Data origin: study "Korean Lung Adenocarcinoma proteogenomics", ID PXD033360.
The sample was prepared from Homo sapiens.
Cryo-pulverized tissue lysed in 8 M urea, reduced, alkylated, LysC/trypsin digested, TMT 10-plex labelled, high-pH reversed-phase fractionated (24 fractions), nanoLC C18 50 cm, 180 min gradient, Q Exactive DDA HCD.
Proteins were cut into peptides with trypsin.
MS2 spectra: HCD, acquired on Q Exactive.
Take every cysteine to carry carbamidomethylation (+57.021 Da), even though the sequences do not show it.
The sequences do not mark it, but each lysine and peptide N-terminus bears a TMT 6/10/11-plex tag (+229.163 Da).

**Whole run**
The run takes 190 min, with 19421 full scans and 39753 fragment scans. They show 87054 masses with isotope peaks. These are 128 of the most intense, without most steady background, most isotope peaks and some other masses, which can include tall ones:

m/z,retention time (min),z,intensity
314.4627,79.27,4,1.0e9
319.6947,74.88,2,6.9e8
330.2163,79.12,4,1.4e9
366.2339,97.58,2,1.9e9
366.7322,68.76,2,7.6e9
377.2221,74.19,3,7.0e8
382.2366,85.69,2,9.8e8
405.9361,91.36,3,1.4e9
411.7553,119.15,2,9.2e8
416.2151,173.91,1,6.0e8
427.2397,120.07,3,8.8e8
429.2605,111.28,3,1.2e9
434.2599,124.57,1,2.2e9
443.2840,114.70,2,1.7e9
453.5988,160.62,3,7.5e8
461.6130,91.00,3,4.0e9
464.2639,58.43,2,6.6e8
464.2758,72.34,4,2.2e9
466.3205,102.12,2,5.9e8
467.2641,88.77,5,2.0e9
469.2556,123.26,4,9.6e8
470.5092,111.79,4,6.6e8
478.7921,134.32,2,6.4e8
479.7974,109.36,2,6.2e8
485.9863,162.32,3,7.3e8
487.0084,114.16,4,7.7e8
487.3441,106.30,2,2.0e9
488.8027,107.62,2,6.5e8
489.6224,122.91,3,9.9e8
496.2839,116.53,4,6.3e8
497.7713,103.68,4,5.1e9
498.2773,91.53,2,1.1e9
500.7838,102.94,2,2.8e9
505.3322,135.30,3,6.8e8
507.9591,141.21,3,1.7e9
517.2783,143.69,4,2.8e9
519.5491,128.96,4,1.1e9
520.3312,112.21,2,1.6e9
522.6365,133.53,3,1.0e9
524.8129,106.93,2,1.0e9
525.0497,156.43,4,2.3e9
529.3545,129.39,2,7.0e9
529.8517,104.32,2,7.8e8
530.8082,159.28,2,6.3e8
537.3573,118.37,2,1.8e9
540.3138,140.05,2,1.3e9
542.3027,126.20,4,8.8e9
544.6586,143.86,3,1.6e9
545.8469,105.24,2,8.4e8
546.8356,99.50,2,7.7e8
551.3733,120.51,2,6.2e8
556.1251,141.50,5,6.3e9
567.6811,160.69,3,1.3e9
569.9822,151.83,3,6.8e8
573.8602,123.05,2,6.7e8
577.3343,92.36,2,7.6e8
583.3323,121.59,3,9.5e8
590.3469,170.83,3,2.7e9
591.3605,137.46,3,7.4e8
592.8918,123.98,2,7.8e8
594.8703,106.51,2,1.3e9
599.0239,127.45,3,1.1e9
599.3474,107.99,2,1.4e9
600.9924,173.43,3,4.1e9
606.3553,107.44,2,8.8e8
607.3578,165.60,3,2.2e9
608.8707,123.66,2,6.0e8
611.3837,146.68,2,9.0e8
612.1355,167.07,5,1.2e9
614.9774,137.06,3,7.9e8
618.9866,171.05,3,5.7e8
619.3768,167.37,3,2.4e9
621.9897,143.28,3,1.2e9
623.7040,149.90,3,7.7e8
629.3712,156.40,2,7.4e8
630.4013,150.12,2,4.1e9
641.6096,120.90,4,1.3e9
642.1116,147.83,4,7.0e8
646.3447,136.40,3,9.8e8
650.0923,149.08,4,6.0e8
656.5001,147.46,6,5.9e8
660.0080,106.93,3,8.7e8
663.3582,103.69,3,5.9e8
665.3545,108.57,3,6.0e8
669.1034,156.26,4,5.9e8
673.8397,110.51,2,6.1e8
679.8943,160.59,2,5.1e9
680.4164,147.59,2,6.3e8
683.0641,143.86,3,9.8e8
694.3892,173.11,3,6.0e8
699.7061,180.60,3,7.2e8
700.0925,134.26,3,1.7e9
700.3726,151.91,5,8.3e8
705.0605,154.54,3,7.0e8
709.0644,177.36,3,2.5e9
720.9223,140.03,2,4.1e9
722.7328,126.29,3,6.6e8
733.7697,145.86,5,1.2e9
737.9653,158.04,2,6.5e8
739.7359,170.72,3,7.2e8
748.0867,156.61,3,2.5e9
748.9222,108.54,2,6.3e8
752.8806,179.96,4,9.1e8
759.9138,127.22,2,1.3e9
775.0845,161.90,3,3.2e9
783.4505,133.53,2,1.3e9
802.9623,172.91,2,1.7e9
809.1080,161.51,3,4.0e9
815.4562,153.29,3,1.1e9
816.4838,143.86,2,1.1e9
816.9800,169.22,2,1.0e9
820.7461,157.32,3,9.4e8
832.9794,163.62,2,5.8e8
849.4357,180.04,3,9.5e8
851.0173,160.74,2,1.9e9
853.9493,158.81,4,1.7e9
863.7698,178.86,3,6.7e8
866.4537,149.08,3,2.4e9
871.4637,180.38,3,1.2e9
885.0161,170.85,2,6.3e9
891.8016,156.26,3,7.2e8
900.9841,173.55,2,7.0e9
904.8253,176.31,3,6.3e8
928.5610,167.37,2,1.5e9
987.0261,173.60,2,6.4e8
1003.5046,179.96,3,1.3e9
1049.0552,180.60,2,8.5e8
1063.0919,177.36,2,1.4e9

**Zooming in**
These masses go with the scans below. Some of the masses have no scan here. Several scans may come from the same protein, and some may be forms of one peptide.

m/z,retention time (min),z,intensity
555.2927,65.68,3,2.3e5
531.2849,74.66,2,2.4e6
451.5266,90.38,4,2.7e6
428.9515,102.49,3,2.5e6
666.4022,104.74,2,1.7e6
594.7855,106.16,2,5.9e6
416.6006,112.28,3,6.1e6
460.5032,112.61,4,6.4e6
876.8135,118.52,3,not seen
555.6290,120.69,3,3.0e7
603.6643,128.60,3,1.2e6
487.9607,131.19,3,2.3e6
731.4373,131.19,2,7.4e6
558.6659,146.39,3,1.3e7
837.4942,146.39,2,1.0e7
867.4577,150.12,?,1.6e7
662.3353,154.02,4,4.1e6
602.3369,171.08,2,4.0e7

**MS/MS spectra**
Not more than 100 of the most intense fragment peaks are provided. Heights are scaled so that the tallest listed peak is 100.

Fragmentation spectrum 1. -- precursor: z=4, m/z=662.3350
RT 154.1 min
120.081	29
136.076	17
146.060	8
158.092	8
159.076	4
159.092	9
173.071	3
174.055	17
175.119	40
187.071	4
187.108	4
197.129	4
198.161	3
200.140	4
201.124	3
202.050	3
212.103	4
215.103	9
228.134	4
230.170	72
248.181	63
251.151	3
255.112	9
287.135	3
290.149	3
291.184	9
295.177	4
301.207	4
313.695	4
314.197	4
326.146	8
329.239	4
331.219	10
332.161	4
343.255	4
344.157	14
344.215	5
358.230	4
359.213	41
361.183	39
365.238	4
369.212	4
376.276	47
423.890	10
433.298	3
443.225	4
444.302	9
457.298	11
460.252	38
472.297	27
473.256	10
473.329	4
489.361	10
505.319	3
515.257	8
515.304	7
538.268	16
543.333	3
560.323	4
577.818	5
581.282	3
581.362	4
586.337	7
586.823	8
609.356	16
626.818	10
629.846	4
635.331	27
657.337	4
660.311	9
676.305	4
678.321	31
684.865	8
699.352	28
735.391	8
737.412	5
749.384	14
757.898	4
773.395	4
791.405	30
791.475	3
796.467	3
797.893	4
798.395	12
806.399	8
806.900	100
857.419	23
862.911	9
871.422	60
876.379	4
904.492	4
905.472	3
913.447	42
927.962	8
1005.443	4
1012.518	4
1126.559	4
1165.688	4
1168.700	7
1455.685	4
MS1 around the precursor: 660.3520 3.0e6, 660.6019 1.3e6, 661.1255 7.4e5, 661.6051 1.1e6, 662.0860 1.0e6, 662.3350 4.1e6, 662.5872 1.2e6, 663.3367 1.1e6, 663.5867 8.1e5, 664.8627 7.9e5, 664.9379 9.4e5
Peak assignments: no ion series assigned
Matches: not identified

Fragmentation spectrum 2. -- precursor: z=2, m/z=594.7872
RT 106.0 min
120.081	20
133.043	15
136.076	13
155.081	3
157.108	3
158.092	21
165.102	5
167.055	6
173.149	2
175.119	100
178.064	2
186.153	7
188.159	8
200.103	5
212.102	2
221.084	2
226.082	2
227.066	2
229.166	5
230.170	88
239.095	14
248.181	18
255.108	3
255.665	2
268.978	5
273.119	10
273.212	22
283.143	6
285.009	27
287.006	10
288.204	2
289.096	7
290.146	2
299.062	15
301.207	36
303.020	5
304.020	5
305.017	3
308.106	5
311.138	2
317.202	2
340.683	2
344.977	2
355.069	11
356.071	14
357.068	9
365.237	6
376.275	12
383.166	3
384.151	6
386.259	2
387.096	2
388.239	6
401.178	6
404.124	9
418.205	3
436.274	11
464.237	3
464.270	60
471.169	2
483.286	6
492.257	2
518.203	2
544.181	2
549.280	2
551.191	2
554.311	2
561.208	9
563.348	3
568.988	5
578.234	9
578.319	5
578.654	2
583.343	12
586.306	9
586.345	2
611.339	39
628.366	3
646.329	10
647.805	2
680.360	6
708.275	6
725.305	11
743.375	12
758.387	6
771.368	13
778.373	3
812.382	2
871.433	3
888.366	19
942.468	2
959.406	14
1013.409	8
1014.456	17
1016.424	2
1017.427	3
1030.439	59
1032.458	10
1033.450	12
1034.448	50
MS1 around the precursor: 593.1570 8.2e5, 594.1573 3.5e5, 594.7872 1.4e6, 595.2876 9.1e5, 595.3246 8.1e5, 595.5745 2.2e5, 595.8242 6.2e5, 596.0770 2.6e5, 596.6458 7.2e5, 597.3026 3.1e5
Peak assignments:
y1 175.119
cleaved tag 230.170
b2 464.270
b3 611.339
b1 301.207
a1 273.212
y1-NH3 158.092
F immonium 120.081
y6 888.366
b6 1014.456
C(cam) immonium 133.043
b4 771.368
Y immonium 136.076
a3 583.343
a4 743.375
y5 725.305
a2 436.274
y2-NH3 273.119
internal CQD 404.124
y4 578.234
y4-NH3 561.208
internal CQ 289.096
internal YF-CO 283.143
y5-NH3 708.275
y3-NH3 401.178
internal FC 308.106
y3 418.205
y1-H2O 157.108
internal YFC 471.169
y2 290.146
internal YF 311.138
internal FCQD 551.191
Matches:
* AYFCQDR | 99%
Protein: Matrix metalloproteinase-9 (MMP9, P14780)

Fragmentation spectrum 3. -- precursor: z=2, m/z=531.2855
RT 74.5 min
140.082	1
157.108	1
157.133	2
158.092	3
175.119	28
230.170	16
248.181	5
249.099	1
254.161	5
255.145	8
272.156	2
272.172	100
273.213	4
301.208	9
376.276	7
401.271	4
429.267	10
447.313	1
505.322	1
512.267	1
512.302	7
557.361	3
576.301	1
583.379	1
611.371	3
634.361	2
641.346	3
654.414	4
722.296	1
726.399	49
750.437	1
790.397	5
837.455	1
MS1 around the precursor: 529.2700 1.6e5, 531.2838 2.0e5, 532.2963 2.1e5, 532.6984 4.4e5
Peak assignments:
y2 272.172
b5-CH4SO 726.399
y1 175.119
cleaved tag 230.170
b2 429.267
b1 301.208
y2-NH3 255.145
b3-CH4SO 512.302
y2-H2O 254.161
b5 790.397
a2 401.271
a1 273.213
y1-NH3 158.092
b4-CH4SO 611.371
y1-H2O 157.108
b3 576.301
Matches:
* AQM(ox)VDPR | 99%
Protein: Matrix metalloproteinase-9 (MMP9, P14780)

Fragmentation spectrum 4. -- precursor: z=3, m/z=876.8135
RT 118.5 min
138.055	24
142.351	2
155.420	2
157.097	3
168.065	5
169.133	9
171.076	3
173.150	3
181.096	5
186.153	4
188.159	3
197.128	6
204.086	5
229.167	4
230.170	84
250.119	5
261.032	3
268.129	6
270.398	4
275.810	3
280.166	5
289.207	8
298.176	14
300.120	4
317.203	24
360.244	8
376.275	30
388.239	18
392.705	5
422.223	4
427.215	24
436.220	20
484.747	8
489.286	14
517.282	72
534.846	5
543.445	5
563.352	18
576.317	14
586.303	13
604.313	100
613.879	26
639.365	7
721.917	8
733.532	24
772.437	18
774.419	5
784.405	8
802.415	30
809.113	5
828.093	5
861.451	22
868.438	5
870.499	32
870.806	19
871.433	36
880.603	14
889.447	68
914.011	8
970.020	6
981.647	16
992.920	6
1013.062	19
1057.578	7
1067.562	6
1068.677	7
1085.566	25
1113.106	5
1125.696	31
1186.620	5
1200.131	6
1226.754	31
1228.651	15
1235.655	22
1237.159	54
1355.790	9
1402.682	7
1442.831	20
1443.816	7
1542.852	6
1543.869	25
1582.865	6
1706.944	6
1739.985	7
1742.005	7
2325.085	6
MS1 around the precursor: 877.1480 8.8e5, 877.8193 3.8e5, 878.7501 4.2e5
Peak assignments:
b4 604.313
cleaved tag 230.170
b3 517.282
b7 889.447
b7-H2O 871.433
y12^2 870.499
y7 1226.754
y6 1125.696
y1 376.275
b6 802.415
y7^2 613.879
b9 1085.566
y10 1543.869
b1 317.203
y2 733.532
a7 861.451
y9 1442.831
p-H2O^3 870.806
y15^2 1013.062
b2 388.239
y10^2 772.437
y6^2 563.352
y4 981.647
a4 576.317
internal PVT 298.176
a3 489.286
y3 880.603
b4-H2O 586.303
internal PV-CO 169.133
y8 1355.790
a1 289.207
y9^2 721.917
a2 360.244
b6-H2O 784.405
y13^2 914.011
b12 1402.682
y5 1068.677
y12 1739.985
a9 1057.578
internal PV 197.128
b9-H2O 1067.562
y5^2 534.846
b10 1186.620
internal PVT-H2O 280.166
a6 774.419
Matches:
* SAESPTSPVTSETGSTFKK | 99%
Protein: A-kinase anchor protein 12 (AKAP12, Q02952)

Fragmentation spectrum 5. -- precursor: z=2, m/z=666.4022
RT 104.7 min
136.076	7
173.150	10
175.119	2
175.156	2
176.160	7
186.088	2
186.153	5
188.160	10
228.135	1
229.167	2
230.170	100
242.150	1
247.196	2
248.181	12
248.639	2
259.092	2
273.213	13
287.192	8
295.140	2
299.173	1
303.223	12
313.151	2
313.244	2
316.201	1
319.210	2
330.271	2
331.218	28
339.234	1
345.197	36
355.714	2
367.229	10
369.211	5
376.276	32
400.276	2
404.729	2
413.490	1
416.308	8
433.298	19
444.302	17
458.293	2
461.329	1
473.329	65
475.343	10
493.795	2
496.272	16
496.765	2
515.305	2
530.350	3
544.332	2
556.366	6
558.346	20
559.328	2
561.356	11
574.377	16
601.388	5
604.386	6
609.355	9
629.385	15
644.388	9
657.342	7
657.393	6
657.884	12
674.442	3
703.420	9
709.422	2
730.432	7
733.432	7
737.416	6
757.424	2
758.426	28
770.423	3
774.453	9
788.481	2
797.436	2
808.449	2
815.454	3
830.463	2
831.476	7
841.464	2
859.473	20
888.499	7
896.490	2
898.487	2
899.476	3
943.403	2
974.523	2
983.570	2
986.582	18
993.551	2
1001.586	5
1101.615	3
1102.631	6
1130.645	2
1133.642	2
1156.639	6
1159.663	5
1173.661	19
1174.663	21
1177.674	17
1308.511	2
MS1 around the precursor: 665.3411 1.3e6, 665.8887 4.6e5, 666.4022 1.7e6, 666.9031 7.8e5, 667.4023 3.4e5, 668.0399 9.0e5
Peak assignments:
cleaved tag 230.170
y2 473.329
y1 376.276
b1 331.218
b5 758.426
b6 859.473
b3 558.346
b2 444.302
y3 574.377
b4 629.385
p-NH3^2 657.884
a1 303.223
y5 774.453
y4 703.420
a2 416.308
a5 730.432
a6 831.476
y6 888.499
y3-H2O 556.366
p-H2O^2 657.393
a4 601.388
y7 1001.586
a3 530.350
b6-H2O 841.464
y7-H2O 983.570
y5-NH3 757.424
internal LNA 299.173
Matches:
* TLNAETPK | 99%
Protein: 7SK snRNA methylphosphate capping enzyme (MEPCE, Q7L2J0)
Further peaks fit a co-eluting peptide: DPTNLQGK (2+), giving y2 433.298, y3 561.356, b4 657.342, y4 674.442, b5 770.423, y5 788.481, b6 898.487, y7 986.582

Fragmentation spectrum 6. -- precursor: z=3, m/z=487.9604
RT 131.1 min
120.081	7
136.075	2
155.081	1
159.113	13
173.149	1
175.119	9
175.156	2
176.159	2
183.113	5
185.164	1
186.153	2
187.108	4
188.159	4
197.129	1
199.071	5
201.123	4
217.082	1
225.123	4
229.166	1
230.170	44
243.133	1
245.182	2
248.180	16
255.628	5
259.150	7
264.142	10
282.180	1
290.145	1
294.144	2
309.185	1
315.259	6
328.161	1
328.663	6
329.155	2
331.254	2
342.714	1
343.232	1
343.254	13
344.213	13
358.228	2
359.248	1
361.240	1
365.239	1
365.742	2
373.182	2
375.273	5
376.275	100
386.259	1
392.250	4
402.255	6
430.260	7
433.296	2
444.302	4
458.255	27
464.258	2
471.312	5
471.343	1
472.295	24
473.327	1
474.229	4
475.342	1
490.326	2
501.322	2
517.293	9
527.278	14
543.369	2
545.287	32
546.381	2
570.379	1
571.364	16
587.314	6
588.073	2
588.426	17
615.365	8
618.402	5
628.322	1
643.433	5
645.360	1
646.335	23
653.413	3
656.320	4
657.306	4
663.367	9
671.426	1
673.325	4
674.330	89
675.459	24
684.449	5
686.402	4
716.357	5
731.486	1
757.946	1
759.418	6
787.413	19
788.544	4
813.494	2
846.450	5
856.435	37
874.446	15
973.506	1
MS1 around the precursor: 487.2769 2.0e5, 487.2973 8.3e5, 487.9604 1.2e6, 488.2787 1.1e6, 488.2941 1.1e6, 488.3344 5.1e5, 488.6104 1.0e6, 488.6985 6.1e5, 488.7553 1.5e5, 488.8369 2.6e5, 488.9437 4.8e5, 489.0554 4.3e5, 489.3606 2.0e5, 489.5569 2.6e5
Peak assignments:
y1 376.275
b4 674.330
cleaved tag 230.170
b6-H2O 856.435
b3 545.287
b2 458.255
y4 675.459
a4 646.335
b5 787.413
y3 588.426
b6 874.446
b3-H2O 527.278
internal SV-CO 159.113
b1 344.213
a3 517.293
a2 430.260
a5 759.418
internal SE-H2O 199.071
a6 846.450
internal LS-H2O 183.113
internal SV 187.108
y5 788.544
b4-H2O 656.320
internal EL-H2O 225.123
b4-NH3 657.306
internal LS 201.123
y2^2 245.182
b7 973.506
internal EL 243.133
y1-NH3 359.248
internal SE 217.082
y5-NH3^2 386.259
Matches:
* NNSELSVLK | 99%
Protein: Epidermal growth factor receptor kinase substrate 8 (EPS8, Q12929)
Further peaks fit a co-eluting peptide: LQVTM(ox)PGIK (3+), giving b2 471.312, y3 546.381, b3 570.379, y4 643.433, b4 671.426

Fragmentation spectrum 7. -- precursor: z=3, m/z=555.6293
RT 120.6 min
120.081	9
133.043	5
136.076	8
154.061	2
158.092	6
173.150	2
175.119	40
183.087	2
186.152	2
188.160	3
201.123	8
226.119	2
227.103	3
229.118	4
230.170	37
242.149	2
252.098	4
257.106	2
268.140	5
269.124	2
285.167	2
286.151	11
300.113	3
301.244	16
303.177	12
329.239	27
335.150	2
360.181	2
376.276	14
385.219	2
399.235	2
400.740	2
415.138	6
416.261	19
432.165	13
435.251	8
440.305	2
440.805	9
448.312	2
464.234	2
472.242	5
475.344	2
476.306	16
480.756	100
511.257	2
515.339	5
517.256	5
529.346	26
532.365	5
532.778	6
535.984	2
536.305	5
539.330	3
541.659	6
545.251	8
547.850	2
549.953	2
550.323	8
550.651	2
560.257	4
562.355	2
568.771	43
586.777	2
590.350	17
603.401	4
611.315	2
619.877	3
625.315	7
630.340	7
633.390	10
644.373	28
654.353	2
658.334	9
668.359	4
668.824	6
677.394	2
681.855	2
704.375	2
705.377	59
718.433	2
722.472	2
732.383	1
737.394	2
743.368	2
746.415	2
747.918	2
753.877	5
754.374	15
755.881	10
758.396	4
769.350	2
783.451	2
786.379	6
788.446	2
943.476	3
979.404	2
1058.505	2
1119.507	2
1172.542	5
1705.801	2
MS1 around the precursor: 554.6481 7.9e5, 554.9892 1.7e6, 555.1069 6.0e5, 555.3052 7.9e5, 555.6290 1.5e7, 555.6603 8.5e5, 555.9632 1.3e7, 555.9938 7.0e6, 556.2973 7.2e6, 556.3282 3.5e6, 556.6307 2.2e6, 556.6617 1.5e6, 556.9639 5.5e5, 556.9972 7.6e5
Peak assignments:
y7^2 480.756
b4 705.377
b7^2 568.771
y1 175.119
cleaved tag 230.170
y5 644.373
b1 329.239
y4 529.346
y3 416.261
b3 590.350
b2 476.306
a1 301.244
internal DCR 432.165
y2 303.177
y2-NH3 286.151
F immonium 120.081
internal CRDI 545.251
internal DI-CO 201.123
b8^2 625.315
y10^2 668.824
y1-NH3 158.092
C(cam) immonium 133.043
y9-NH3 1172.542
y7-NH3^2 472.242
b7-NH3^2 560.257
internal DI 229.118
y7-NH3 943.476
y6-NH3 783.451
internal IQ 242.149
b6^2 511.257
b7-NH3 1119.507
internal RDI 385.219
a2 448.312
b9^2 681.855
y3-NH3 399.235
p-NH3^3 549.953
a3 562.355
y9-NH3^2 586.777
y8-NH3 1058.505
y2-H2O 285.167
y6^2 400.740
Matches:
* VFNDCRDIIQR | 99%
Protein: Guanine nucleotide-binding protein G(s) subunit alpha isoforms short (GNAS, P63092) (or a close relative)

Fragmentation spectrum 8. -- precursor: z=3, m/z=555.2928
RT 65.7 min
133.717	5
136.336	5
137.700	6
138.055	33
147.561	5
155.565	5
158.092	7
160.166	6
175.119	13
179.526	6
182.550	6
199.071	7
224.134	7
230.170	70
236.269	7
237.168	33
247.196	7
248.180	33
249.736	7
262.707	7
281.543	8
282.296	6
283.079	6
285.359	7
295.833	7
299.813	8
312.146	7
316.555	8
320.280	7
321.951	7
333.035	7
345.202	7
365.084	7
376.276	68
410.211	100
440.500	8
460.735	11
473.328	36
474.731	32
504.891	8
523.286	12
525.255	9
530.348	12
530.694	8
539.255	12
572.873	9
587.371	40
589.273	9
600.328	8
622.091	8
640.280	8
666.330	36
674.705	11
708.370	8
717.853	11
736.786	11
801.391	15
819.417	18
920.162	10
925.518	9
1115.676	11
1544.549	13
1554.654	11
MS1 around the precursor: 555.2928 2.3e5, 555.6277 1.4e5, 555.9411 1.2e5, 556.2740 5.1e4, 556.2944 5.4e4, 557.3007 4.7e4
Peak assignments:
b6^2 410.211
cleaved tag 230.170
y1 376.276
y4 587.371
y2 473.328
y2^2 237.168
b7^2 474.731
b6 819.417
b8^2 539.255
y3 530.348
b4-NH3 600.328
Matches:
* RGSSSDEEGGPK | 99%
Protein: A-kinase anchor protein 12 (AKAP12, Q02952)

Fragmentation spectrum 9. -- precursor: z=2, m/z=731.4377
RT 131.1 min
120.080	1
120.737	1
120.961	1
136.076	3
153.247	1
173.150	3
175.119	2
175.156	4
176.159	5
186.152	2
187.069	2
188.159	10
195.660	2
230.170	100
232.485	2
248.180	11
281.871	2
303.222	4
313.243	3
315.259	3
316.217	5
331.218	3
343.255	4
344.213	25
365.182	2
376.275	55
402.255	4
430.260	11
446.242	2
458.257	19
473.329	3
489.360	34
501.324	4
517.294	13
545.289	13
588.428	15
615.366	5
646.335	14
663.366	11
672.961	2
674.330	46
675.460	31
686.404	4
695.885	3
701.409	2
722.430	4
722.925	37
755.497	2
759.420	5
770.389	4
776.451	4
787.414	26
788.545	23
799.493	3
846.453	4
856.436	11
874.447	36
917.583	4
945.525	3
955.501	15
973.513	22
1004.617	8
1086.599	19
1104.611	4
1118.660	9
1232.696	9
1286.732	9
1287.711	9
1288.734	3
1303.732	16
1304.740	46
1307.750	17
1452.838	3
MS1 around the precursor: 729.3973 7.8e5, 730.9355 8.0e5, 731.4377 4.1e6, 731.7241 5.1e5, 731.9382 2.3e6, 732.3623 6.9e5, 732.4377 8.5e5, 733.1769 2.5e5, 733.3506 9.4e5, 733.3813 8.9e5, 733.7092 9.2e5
Same neutral mass as scan 6, in a different charge state and at about the same time. Shared peaks include scan 6's b4, b5, b6, b7, y1, y3, y4 and y5.
Peak assignments:
cleaved tag 230.170
y1 376.275
b4 674.330
p-NH3^2 722.925
b6 874.447
y2 489.360
y4 675.460
b5 787.414
b1 344.213
y5 788.545
b7 973.513
b2 458.257
b8 1086.599
y3 588.428
b7-H2O 955.501
a4 646.335
b3 545.289
a3 517.294
b6-H2O 856.436
a2 430.260
y8 1118.660
y7 1004.617
a5 759.420
a1 316.217
b5-NH3 770.389
p-H2O^2 722.430
y6 917.583
a6 846.453
a7 945.525
Matches:
* NNSELSVLK | 99%
Protein: Epidermal growth factor receptor kinase substrate 8 (EPS8, Q12929)

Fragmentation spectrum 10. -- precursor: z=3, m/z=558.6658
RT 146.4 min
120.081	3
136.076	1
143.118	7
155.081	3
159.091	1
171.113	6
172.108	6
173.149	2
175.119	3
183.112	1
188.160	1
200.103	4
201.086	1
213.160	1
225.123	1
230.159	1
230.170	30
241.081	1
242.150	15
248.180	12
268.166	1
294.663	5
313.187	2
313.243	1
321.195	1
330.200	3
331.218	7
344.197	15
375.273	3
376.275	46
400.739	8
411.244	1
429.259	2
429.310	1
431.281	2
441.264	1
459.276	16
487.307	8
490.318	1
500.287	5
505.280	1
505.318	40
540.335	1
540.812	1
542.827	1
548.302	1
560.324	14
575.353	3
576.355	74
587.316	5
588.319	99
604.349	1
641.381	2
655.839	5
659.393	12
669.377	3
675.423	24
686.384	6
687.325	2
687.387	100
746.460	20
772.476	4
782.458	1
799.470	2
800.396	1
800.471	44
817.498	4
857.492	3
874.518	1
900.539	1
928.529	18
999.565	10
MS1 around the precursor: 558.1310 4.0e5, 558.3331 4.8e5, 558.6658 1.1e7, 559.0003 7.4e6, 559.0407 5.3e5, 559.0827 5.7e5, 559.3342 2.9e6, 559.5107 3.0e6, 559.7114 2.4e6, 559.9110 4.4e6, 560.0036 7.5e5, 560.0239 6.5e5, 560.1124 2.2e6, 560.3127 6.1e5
Peak assignments:
b4 687.387
b3 588.319
y3 576.355
y1 376.275
b5 800.471
y2 505.318
cleaved tag 230.170
y4 675.423
y5 746.460
b6 928.529
b2 459.276
internal LQ 242.150
a3 560.324
a4 659.393
b7 999.565
y2-H2O 487.307
b1 331.218
internal AV-CO 143.118
internal AV 171.113
internal QA-CO 172.108
internal QA 200.103
a5 772.476
y6-NH3 857.492
b4-H2O 669.377
a2 431.281
internal LQA 313.187
y6 874.518
a6 900.539
b5-H2O 782.458
internal VL 213.160
b2-H2O 441.264
internal AE 201.086
Matches:
* TQEVLQAVAEK | 99%
Protein: A-kinase anchor protein 12 (AKAP12, Q02952)

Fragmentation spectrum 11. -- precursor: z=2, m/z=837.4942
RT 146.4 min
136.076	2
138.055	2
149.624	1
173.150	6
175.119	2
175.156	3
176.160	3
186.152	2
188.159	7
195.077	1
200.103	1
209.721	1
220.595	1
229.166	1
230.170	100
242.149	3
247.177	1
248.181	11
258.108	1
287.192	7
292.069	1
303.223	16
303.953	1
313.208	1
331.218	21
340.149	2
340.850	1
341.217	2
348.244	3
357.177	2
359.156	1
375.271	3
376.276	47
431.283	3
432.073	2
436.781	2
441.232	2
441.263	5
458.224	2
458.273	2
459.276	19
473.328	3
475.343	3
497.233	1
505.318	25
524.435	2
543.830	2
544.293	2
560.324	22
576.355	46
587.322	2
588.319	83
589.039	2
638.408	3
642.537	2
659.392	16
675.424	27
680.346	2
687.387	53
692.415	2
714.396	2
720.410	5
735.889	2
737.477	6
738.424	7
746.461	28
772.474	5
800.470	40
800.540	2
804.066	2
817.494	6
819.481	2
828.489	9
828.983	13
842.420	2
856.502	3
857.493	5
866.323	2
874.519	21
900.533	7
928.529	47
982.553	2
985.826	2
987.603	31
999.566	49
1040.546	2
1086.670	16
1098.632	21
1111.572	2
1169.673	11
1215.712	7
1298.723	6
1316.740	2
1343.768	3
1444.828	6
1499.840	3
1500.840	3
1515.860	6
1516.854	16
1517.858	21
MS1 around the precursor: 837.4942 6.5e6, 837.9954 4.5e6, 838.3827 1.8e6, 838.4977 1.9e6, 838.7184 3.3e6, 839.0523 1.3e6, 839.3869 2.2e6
Same neutral mass as scan 10, in a different charge state and at about the same time. Recurring here: scan 10's b6, b7, y1, y2, y3, y4, y5 and y6.
Peak assignments:
cleaved tag 230.170
b3 588.319
b4 687.387
b7 999.566
b6 928.529
y1 376.276
y3 576.355
b5 800.470
y7 987.603
y5 746.461
y4 675.424
y2 505.318
a3 560.324
b1 331.218
y6 874.519
b8 1098.632
b2 459.276
a4 659.392
a1 303.223
y8 1086.670
p-NH3^2 828.983
b9 1169.673
p-H2O^2 828.489
a6 900.533
y9 1215.712
b10 1298.723
y6-NH3 857.493
a5 772.474
b2-H2O 441.263
y6-H2O 856.502
a2 431.283
internal LQ 242.149
y10 1343.768
internal QEV 357.177
internal VLQ 341.217
internal QE 258.108
internal QA 200.103
Matches:
* TQEVLQAVAEK | 99%
Protein: A-kinase anchor protein 12 (AKAP12, Q02952)

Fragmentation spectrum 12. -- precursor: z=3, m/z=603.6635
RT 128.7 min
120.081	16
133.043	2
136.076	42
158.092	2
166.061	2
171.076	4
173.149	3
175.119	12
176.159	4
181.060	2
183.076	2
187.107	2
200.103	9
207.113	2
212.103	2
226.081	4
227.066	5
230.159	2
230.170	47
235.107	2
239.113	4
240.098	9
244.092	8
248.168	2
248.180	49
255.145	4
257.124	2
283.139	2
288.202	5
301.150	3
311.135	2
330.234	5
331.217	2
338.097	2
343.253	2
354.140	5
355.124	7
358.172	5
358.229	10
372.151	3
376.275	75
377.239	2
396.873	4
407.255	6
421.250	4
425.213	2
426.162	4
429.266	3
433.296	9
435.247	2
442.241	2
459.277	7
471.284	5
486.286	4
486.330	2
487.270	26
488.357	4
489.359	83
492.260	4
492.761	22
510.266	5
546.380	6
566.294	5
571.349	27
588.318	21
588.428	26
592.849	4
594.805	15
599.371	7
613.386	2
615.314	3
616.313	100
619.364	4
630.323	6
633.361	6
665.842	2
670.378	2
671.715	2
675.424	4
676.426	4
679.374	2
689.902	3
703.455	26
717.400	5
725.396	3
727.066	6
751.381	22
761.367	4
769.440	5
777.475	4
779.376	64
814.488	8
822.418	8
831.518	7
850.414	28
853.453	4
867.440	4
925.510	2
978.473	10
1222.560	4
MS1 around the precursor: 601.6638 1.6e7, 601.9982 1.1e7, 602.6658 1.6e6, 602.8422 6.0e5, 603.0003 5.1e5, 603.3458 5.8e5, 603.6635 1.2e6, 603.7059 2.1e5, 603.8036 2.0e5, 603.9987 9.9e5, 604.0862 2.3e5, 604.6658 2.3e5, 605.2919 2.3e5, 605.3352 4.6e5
Peak assignments:
b4 616.313
y2 489.359
y1 376.275
b5 779.376
cleaved tag 230.170
Y immonium 136.076
b6 850.414
y3 588.428
y4 703.455
b3 487.270
a5 751.381
a4 588.318
b2 358.229
b7 978.473
internal AQ 200.103
y5-NH3 814.488
a6 822.418
internal QD 244.092
y5 831.518
a3 459.277
y5-H2O^2 407.255
y6-H2O^2 471.284
a2 330.234
b5-H2O 761.367
internal QQD 372.151
internal YA-CO 207.113
internal QQ 257.124
internal YA 235.107
Matches:
* GAEEYAQQDVLK | 99%
Protein: 2',3'-cyclic-nucleotide 3'-phosphodiesterase (CNP, P09543)

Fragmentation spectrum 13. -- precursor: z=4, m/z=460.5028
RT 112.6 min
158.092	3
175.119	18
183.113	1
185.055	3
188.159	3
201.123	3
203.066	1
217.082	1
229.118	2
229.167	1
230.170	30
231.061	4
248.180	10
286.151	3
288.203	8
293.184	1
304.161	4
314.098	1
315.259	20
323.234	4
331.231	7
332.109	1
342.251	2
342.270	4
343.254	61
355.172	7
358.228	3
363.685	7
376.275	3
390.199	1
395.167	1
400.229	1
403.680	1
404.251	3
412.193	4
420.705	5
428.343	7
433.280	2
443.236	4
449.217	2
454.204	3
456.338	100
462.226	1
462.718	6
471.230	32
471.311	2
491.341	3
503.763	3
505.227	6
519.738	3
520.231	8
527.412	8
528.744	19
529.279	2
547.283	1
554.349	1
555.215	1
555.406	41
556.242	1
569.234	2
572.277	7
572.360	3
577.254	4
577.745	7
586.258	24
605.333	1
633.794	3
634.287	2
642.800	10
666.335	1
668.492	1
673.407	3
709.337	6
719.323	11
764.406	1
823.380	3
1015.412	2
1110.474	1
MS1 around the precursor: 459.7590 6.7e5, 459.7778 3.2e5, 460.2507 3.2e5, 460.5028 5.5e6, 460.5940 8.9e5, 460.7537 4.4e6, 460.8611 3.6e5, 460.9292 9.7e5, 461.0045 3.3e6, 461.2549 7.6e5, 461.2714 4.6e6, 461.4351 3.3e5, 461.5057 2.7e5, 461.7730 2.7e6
Peak assignments:
b2 456.338
b1 343.254
b3 555.406
y7^2 471.230
cleaved tag 230.170
y9^2 586.258
a1 315.259
y8^2 528.744
y1 175.119
y10^2 642.800
y8-NH3^2 520.231
a3 527.412
y9-NH3^2 577.745
a2 428.343
y5-NH3^2 355.172
y4-NH3 572.277
y5^2 363.685
y5-NH3 709.337
y7-NH3^2 462.718
y6^2 420.705
y3-NH3 443.236
y2 304.161
y9-H2O^2 577.254
y6-NH3^2 412.193
internal DD 231.061
y1-NH3 158.092
y2-H2O 286.151
y6-NH3 823.380
y10-H2O^2 633.794
internal LD-CO 201.123
y8-H2O^2 519.738
internal LD 229.118
y10-NH3^2 634.287
y7-H2O^2 462.226
b4 668.492
internal DD-CO 203.066
internal DDT 332.109
internal DT 217.082
internal DDT-H2O 314.098
Matches:
* ILVLDDTNHERER | 99%
Protein: 2',3'-cyclic-nucleotide 3'-phosphodiesterase (CNP, P09543)

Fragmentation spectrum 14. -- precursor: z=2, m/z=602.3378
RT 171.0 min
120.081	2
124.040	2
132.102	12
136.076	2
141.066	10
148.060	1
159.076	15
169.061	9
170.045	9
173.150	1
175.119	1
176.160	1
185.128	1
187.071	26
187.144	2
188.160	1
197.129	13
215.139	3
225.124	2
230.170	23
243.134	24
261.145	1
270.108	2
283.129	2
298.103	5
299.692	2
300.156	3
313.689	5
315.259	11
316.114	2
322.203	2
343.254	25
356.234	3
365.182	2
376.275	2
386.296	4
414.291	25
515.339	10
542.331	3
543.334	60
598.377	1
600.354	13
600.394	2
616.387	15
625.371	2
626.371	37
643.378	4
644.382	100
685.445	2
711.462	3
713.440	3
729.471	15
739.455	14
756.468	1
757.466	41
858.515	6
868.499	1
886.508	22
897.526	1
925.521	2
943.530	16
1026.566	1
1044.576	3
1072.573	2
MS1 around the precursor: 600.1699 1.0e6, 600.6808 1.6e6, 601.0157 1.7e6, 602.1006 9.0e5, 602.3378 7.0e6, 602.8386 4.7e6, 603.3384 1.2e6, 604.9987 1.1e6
Peak assignments:
b4 644.382
b3 543.334
b5 757.466
b4-H2O 626.371
internal EG 187.071
b2 414.291
b1 343.254
y2-H2O 243.134
cleaved tag 230.170
b6 886.508
b7 943.530
internal EG-CO 159.076
a4 616.387
a5 729.471
b5-H2O 739.455
internal TL-H2O 197.129
y1 132.102
a1 315.259
a3 515.339
internal EG-H2O 169.061
a6 858.515
internal EGE-H2O 298.103
a2 386.296
y3-H2O 300.156
internal TL 215.139
a8 1044.576
b8 1072.573
internal TL-CO 187.144
b7-H2O 925.521
internal EGE 316.114
b6-H2O 868.499
y2 261.145
Matches:
* LAETLEGEL | 99%
Protein: Calcium channel flower homolog (CACFD1, Q9UGQ2)

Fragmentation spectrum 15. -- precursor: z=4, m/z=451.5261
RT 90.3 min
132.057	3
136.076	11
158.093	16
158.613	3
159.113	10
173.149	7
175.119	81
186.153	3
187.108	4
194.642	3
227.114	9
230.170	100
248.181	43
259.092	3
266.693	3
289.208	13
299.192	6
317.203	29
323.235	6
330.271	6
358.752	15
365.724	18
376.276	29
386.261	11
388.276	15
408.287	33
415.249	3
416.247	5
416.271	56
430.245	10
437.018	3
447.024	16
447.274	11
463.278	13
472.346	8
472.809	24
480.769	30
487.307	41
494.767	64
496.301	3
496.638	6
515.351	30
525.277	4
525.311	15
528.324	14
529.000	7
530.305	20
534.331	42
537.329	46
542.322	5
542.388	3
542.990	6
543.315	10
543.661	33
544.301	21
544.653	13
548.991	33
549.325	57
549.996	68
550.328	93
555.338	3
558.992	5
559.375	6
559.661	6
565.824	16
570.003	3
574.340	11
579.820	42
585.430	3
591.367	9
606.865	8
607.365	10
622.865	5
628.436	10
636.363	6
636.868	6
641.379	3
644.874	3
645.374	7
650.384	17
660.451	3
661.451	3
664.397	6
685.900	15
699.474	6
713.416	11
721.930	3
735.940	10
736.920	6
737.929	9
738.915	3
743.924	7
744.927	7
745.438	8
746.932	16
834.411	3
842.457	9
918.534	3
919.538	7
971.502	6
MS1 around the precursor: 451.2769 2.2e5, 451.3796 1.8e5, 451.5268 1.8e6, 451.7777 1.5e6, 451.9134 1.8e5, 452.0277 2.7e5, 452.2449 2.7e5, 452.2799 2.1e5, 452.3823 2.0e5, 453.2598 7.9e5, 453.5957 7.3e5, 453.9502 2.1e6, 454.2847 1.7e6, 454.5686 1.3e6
Peak assignments:
cleaved tag 230.170
y1 175.119
b7^2 494.767
b2 416.271
y7^2 537.329
b9^2 579.820
b3 487.307
b11^3 543.661
y5^2 408.287
y2-NH3 515.351
b1 317.203
y6^2 472.809
b8^2 544.301
b5^2 365.724
y9-NH3^2 650.384
y1-NH3 158.093
p-H2O^4 447.024
y4^2 358.752
y10-NH3^2 685.900
a2 388.276
y7-H2O^2 528.324
a1 289.208
y10^3 463.278
b4 574.340
p-NH3^4 447.274
b5-NH3 713.416
y8-NH3^2 13C 607.365
b6^2 430.245
y3-NH3 628.436
b6-NH3 842.457
y8-NH3^2 606.865
b10^2 13C 636.868
b10^2 636.363
y3^2 323.235
b7-NH3 971.502
y4-NH3 699.474
internal EE 259.092
y2^2 266.693
internal AIK 542.388
y11^3 496.301
Matches:
* SVASREEVAIKR | 99%
Protein: Histidine--tRNA ligase, mitochondrial (HARS2, P49590)

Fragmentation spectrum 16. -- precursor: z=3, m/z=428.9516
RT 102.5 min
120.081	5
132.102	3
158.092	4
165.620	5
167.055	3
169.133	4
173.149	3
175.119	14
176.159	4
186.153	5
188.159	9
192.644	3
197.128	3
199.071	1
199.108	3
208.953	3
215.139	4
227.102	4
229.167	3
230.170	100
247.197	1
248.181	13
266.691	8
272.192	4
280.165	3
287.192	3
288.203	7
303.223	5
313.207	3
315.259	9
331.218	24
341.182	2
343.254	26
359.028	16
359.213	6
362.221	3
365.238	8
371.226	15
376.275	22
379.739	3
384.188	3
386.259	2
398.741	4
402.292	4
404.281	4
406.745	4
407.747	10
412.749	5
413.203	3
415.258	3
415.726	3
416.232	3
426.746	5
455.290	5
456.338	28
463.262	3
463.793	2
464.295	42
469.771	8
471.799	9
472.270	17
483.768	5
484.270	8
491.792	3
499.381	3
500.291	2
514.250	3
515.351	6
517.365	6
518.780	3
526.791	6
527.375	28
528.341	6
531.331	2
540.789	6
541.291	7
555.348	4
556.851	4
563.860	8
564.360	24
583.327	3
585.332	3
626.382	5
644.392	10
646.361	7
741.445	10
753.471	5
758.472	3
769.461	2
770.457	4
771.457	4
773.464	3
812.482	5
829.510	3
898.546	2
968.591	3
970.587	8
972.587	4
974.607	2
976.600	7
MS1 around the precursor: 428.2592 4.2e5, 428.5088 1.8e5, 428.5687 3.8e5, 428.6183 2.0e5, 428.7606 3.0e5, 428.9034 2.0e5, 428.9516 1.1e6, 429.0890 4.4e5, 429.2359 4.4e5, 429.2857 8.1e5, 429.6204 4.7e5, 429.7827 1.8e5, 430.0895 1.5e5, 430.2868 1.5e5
Peak assignments:
cleaved tag 230.170
b2 456.338
b3 527.375
b1 343.254
y1 376.275
y4-NH3^2 371.226
y3-NH3 644.392
y4-NH3 741.445
a1 315.259
y6^2 471.799
y2^2 266.691
y2-NH3 515.351
b5 753.471
b6^2 455.290
y5-NH3 812.482
y5-NH3^2 406.745
y5 829.510
y4 758.472
y4^2 379.739
a3 499.381
y5^2 415.258
Matches:
* LIAPERK | 99%
Protein: HEAT repeat-containing protein 1 (HEATR1, Q9H583)

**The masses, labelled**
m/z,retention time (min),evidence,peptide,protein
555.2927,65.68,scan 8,RGSSSDEEGGPK,AKAP12
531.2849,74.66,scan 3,AQM(ox)VDPR,MMP9
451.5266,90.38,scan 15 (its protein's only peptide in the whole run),SVASREEVAIKR,HARS2 (rests on one peptide)
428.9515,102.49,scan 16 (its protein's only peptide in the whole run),LIAPERK,HEATR1 (rests on one peptide)
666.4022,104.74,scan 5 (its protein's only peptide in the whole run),TLNAETPK,MEPCE (rests on one peptide)
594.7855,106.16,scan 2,AYFCQDR,MMP9
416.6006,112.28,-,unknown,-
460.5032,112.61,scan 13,ILVLDDTNHERER,CNP
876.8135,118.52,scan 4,SAESPTSPVTSETGSTFKK,AKAP12
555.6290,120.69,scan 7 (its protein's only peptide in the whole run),VFNDCRDIIQR,GNAS (or a close relative) (rests on one peptide)
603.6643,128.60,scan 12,GAEEYAQQDVLK,CNP
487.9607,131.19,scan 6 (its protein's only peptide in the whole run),NNSELSVLK,EPS8 (rests on one peptide)
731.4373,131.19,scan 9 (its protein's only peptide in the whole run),NNSELSVLK,EPS8 (rests on one peptide)
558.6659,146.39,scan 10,TQEVLQAVAEK,AKAP12
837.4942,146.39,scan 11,TQEVLQAVAEK,AKAP12
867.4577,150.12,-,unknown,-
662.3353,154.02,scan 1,unknown,-
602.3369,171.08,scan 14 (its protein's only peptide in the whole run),LAETLEGEL,CACFD1 (rests on one peptide)

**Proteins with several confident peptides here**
- Scans 2 and 3: 2 peptides of Matrix metalloproteinase-9 (MMP9, P14780). These scans cover residues 639-645 and 671-677 of its 707 residues.
- Scans 4, 8, 10 and 11: 3 peptides of A-kinase anchor protein 12 (AKAP12, Q02952). These scans cover residues 280-298, 694-705 and 1039-1049 of its 1782 residues.
- Scans 12 and 13: 2 peptides of 2',3'-cyclic-nucleotide 3'-phosphodiesterase (CNP, P09543). These scans cover residues 118-130 and 264-275 of its 421 residues.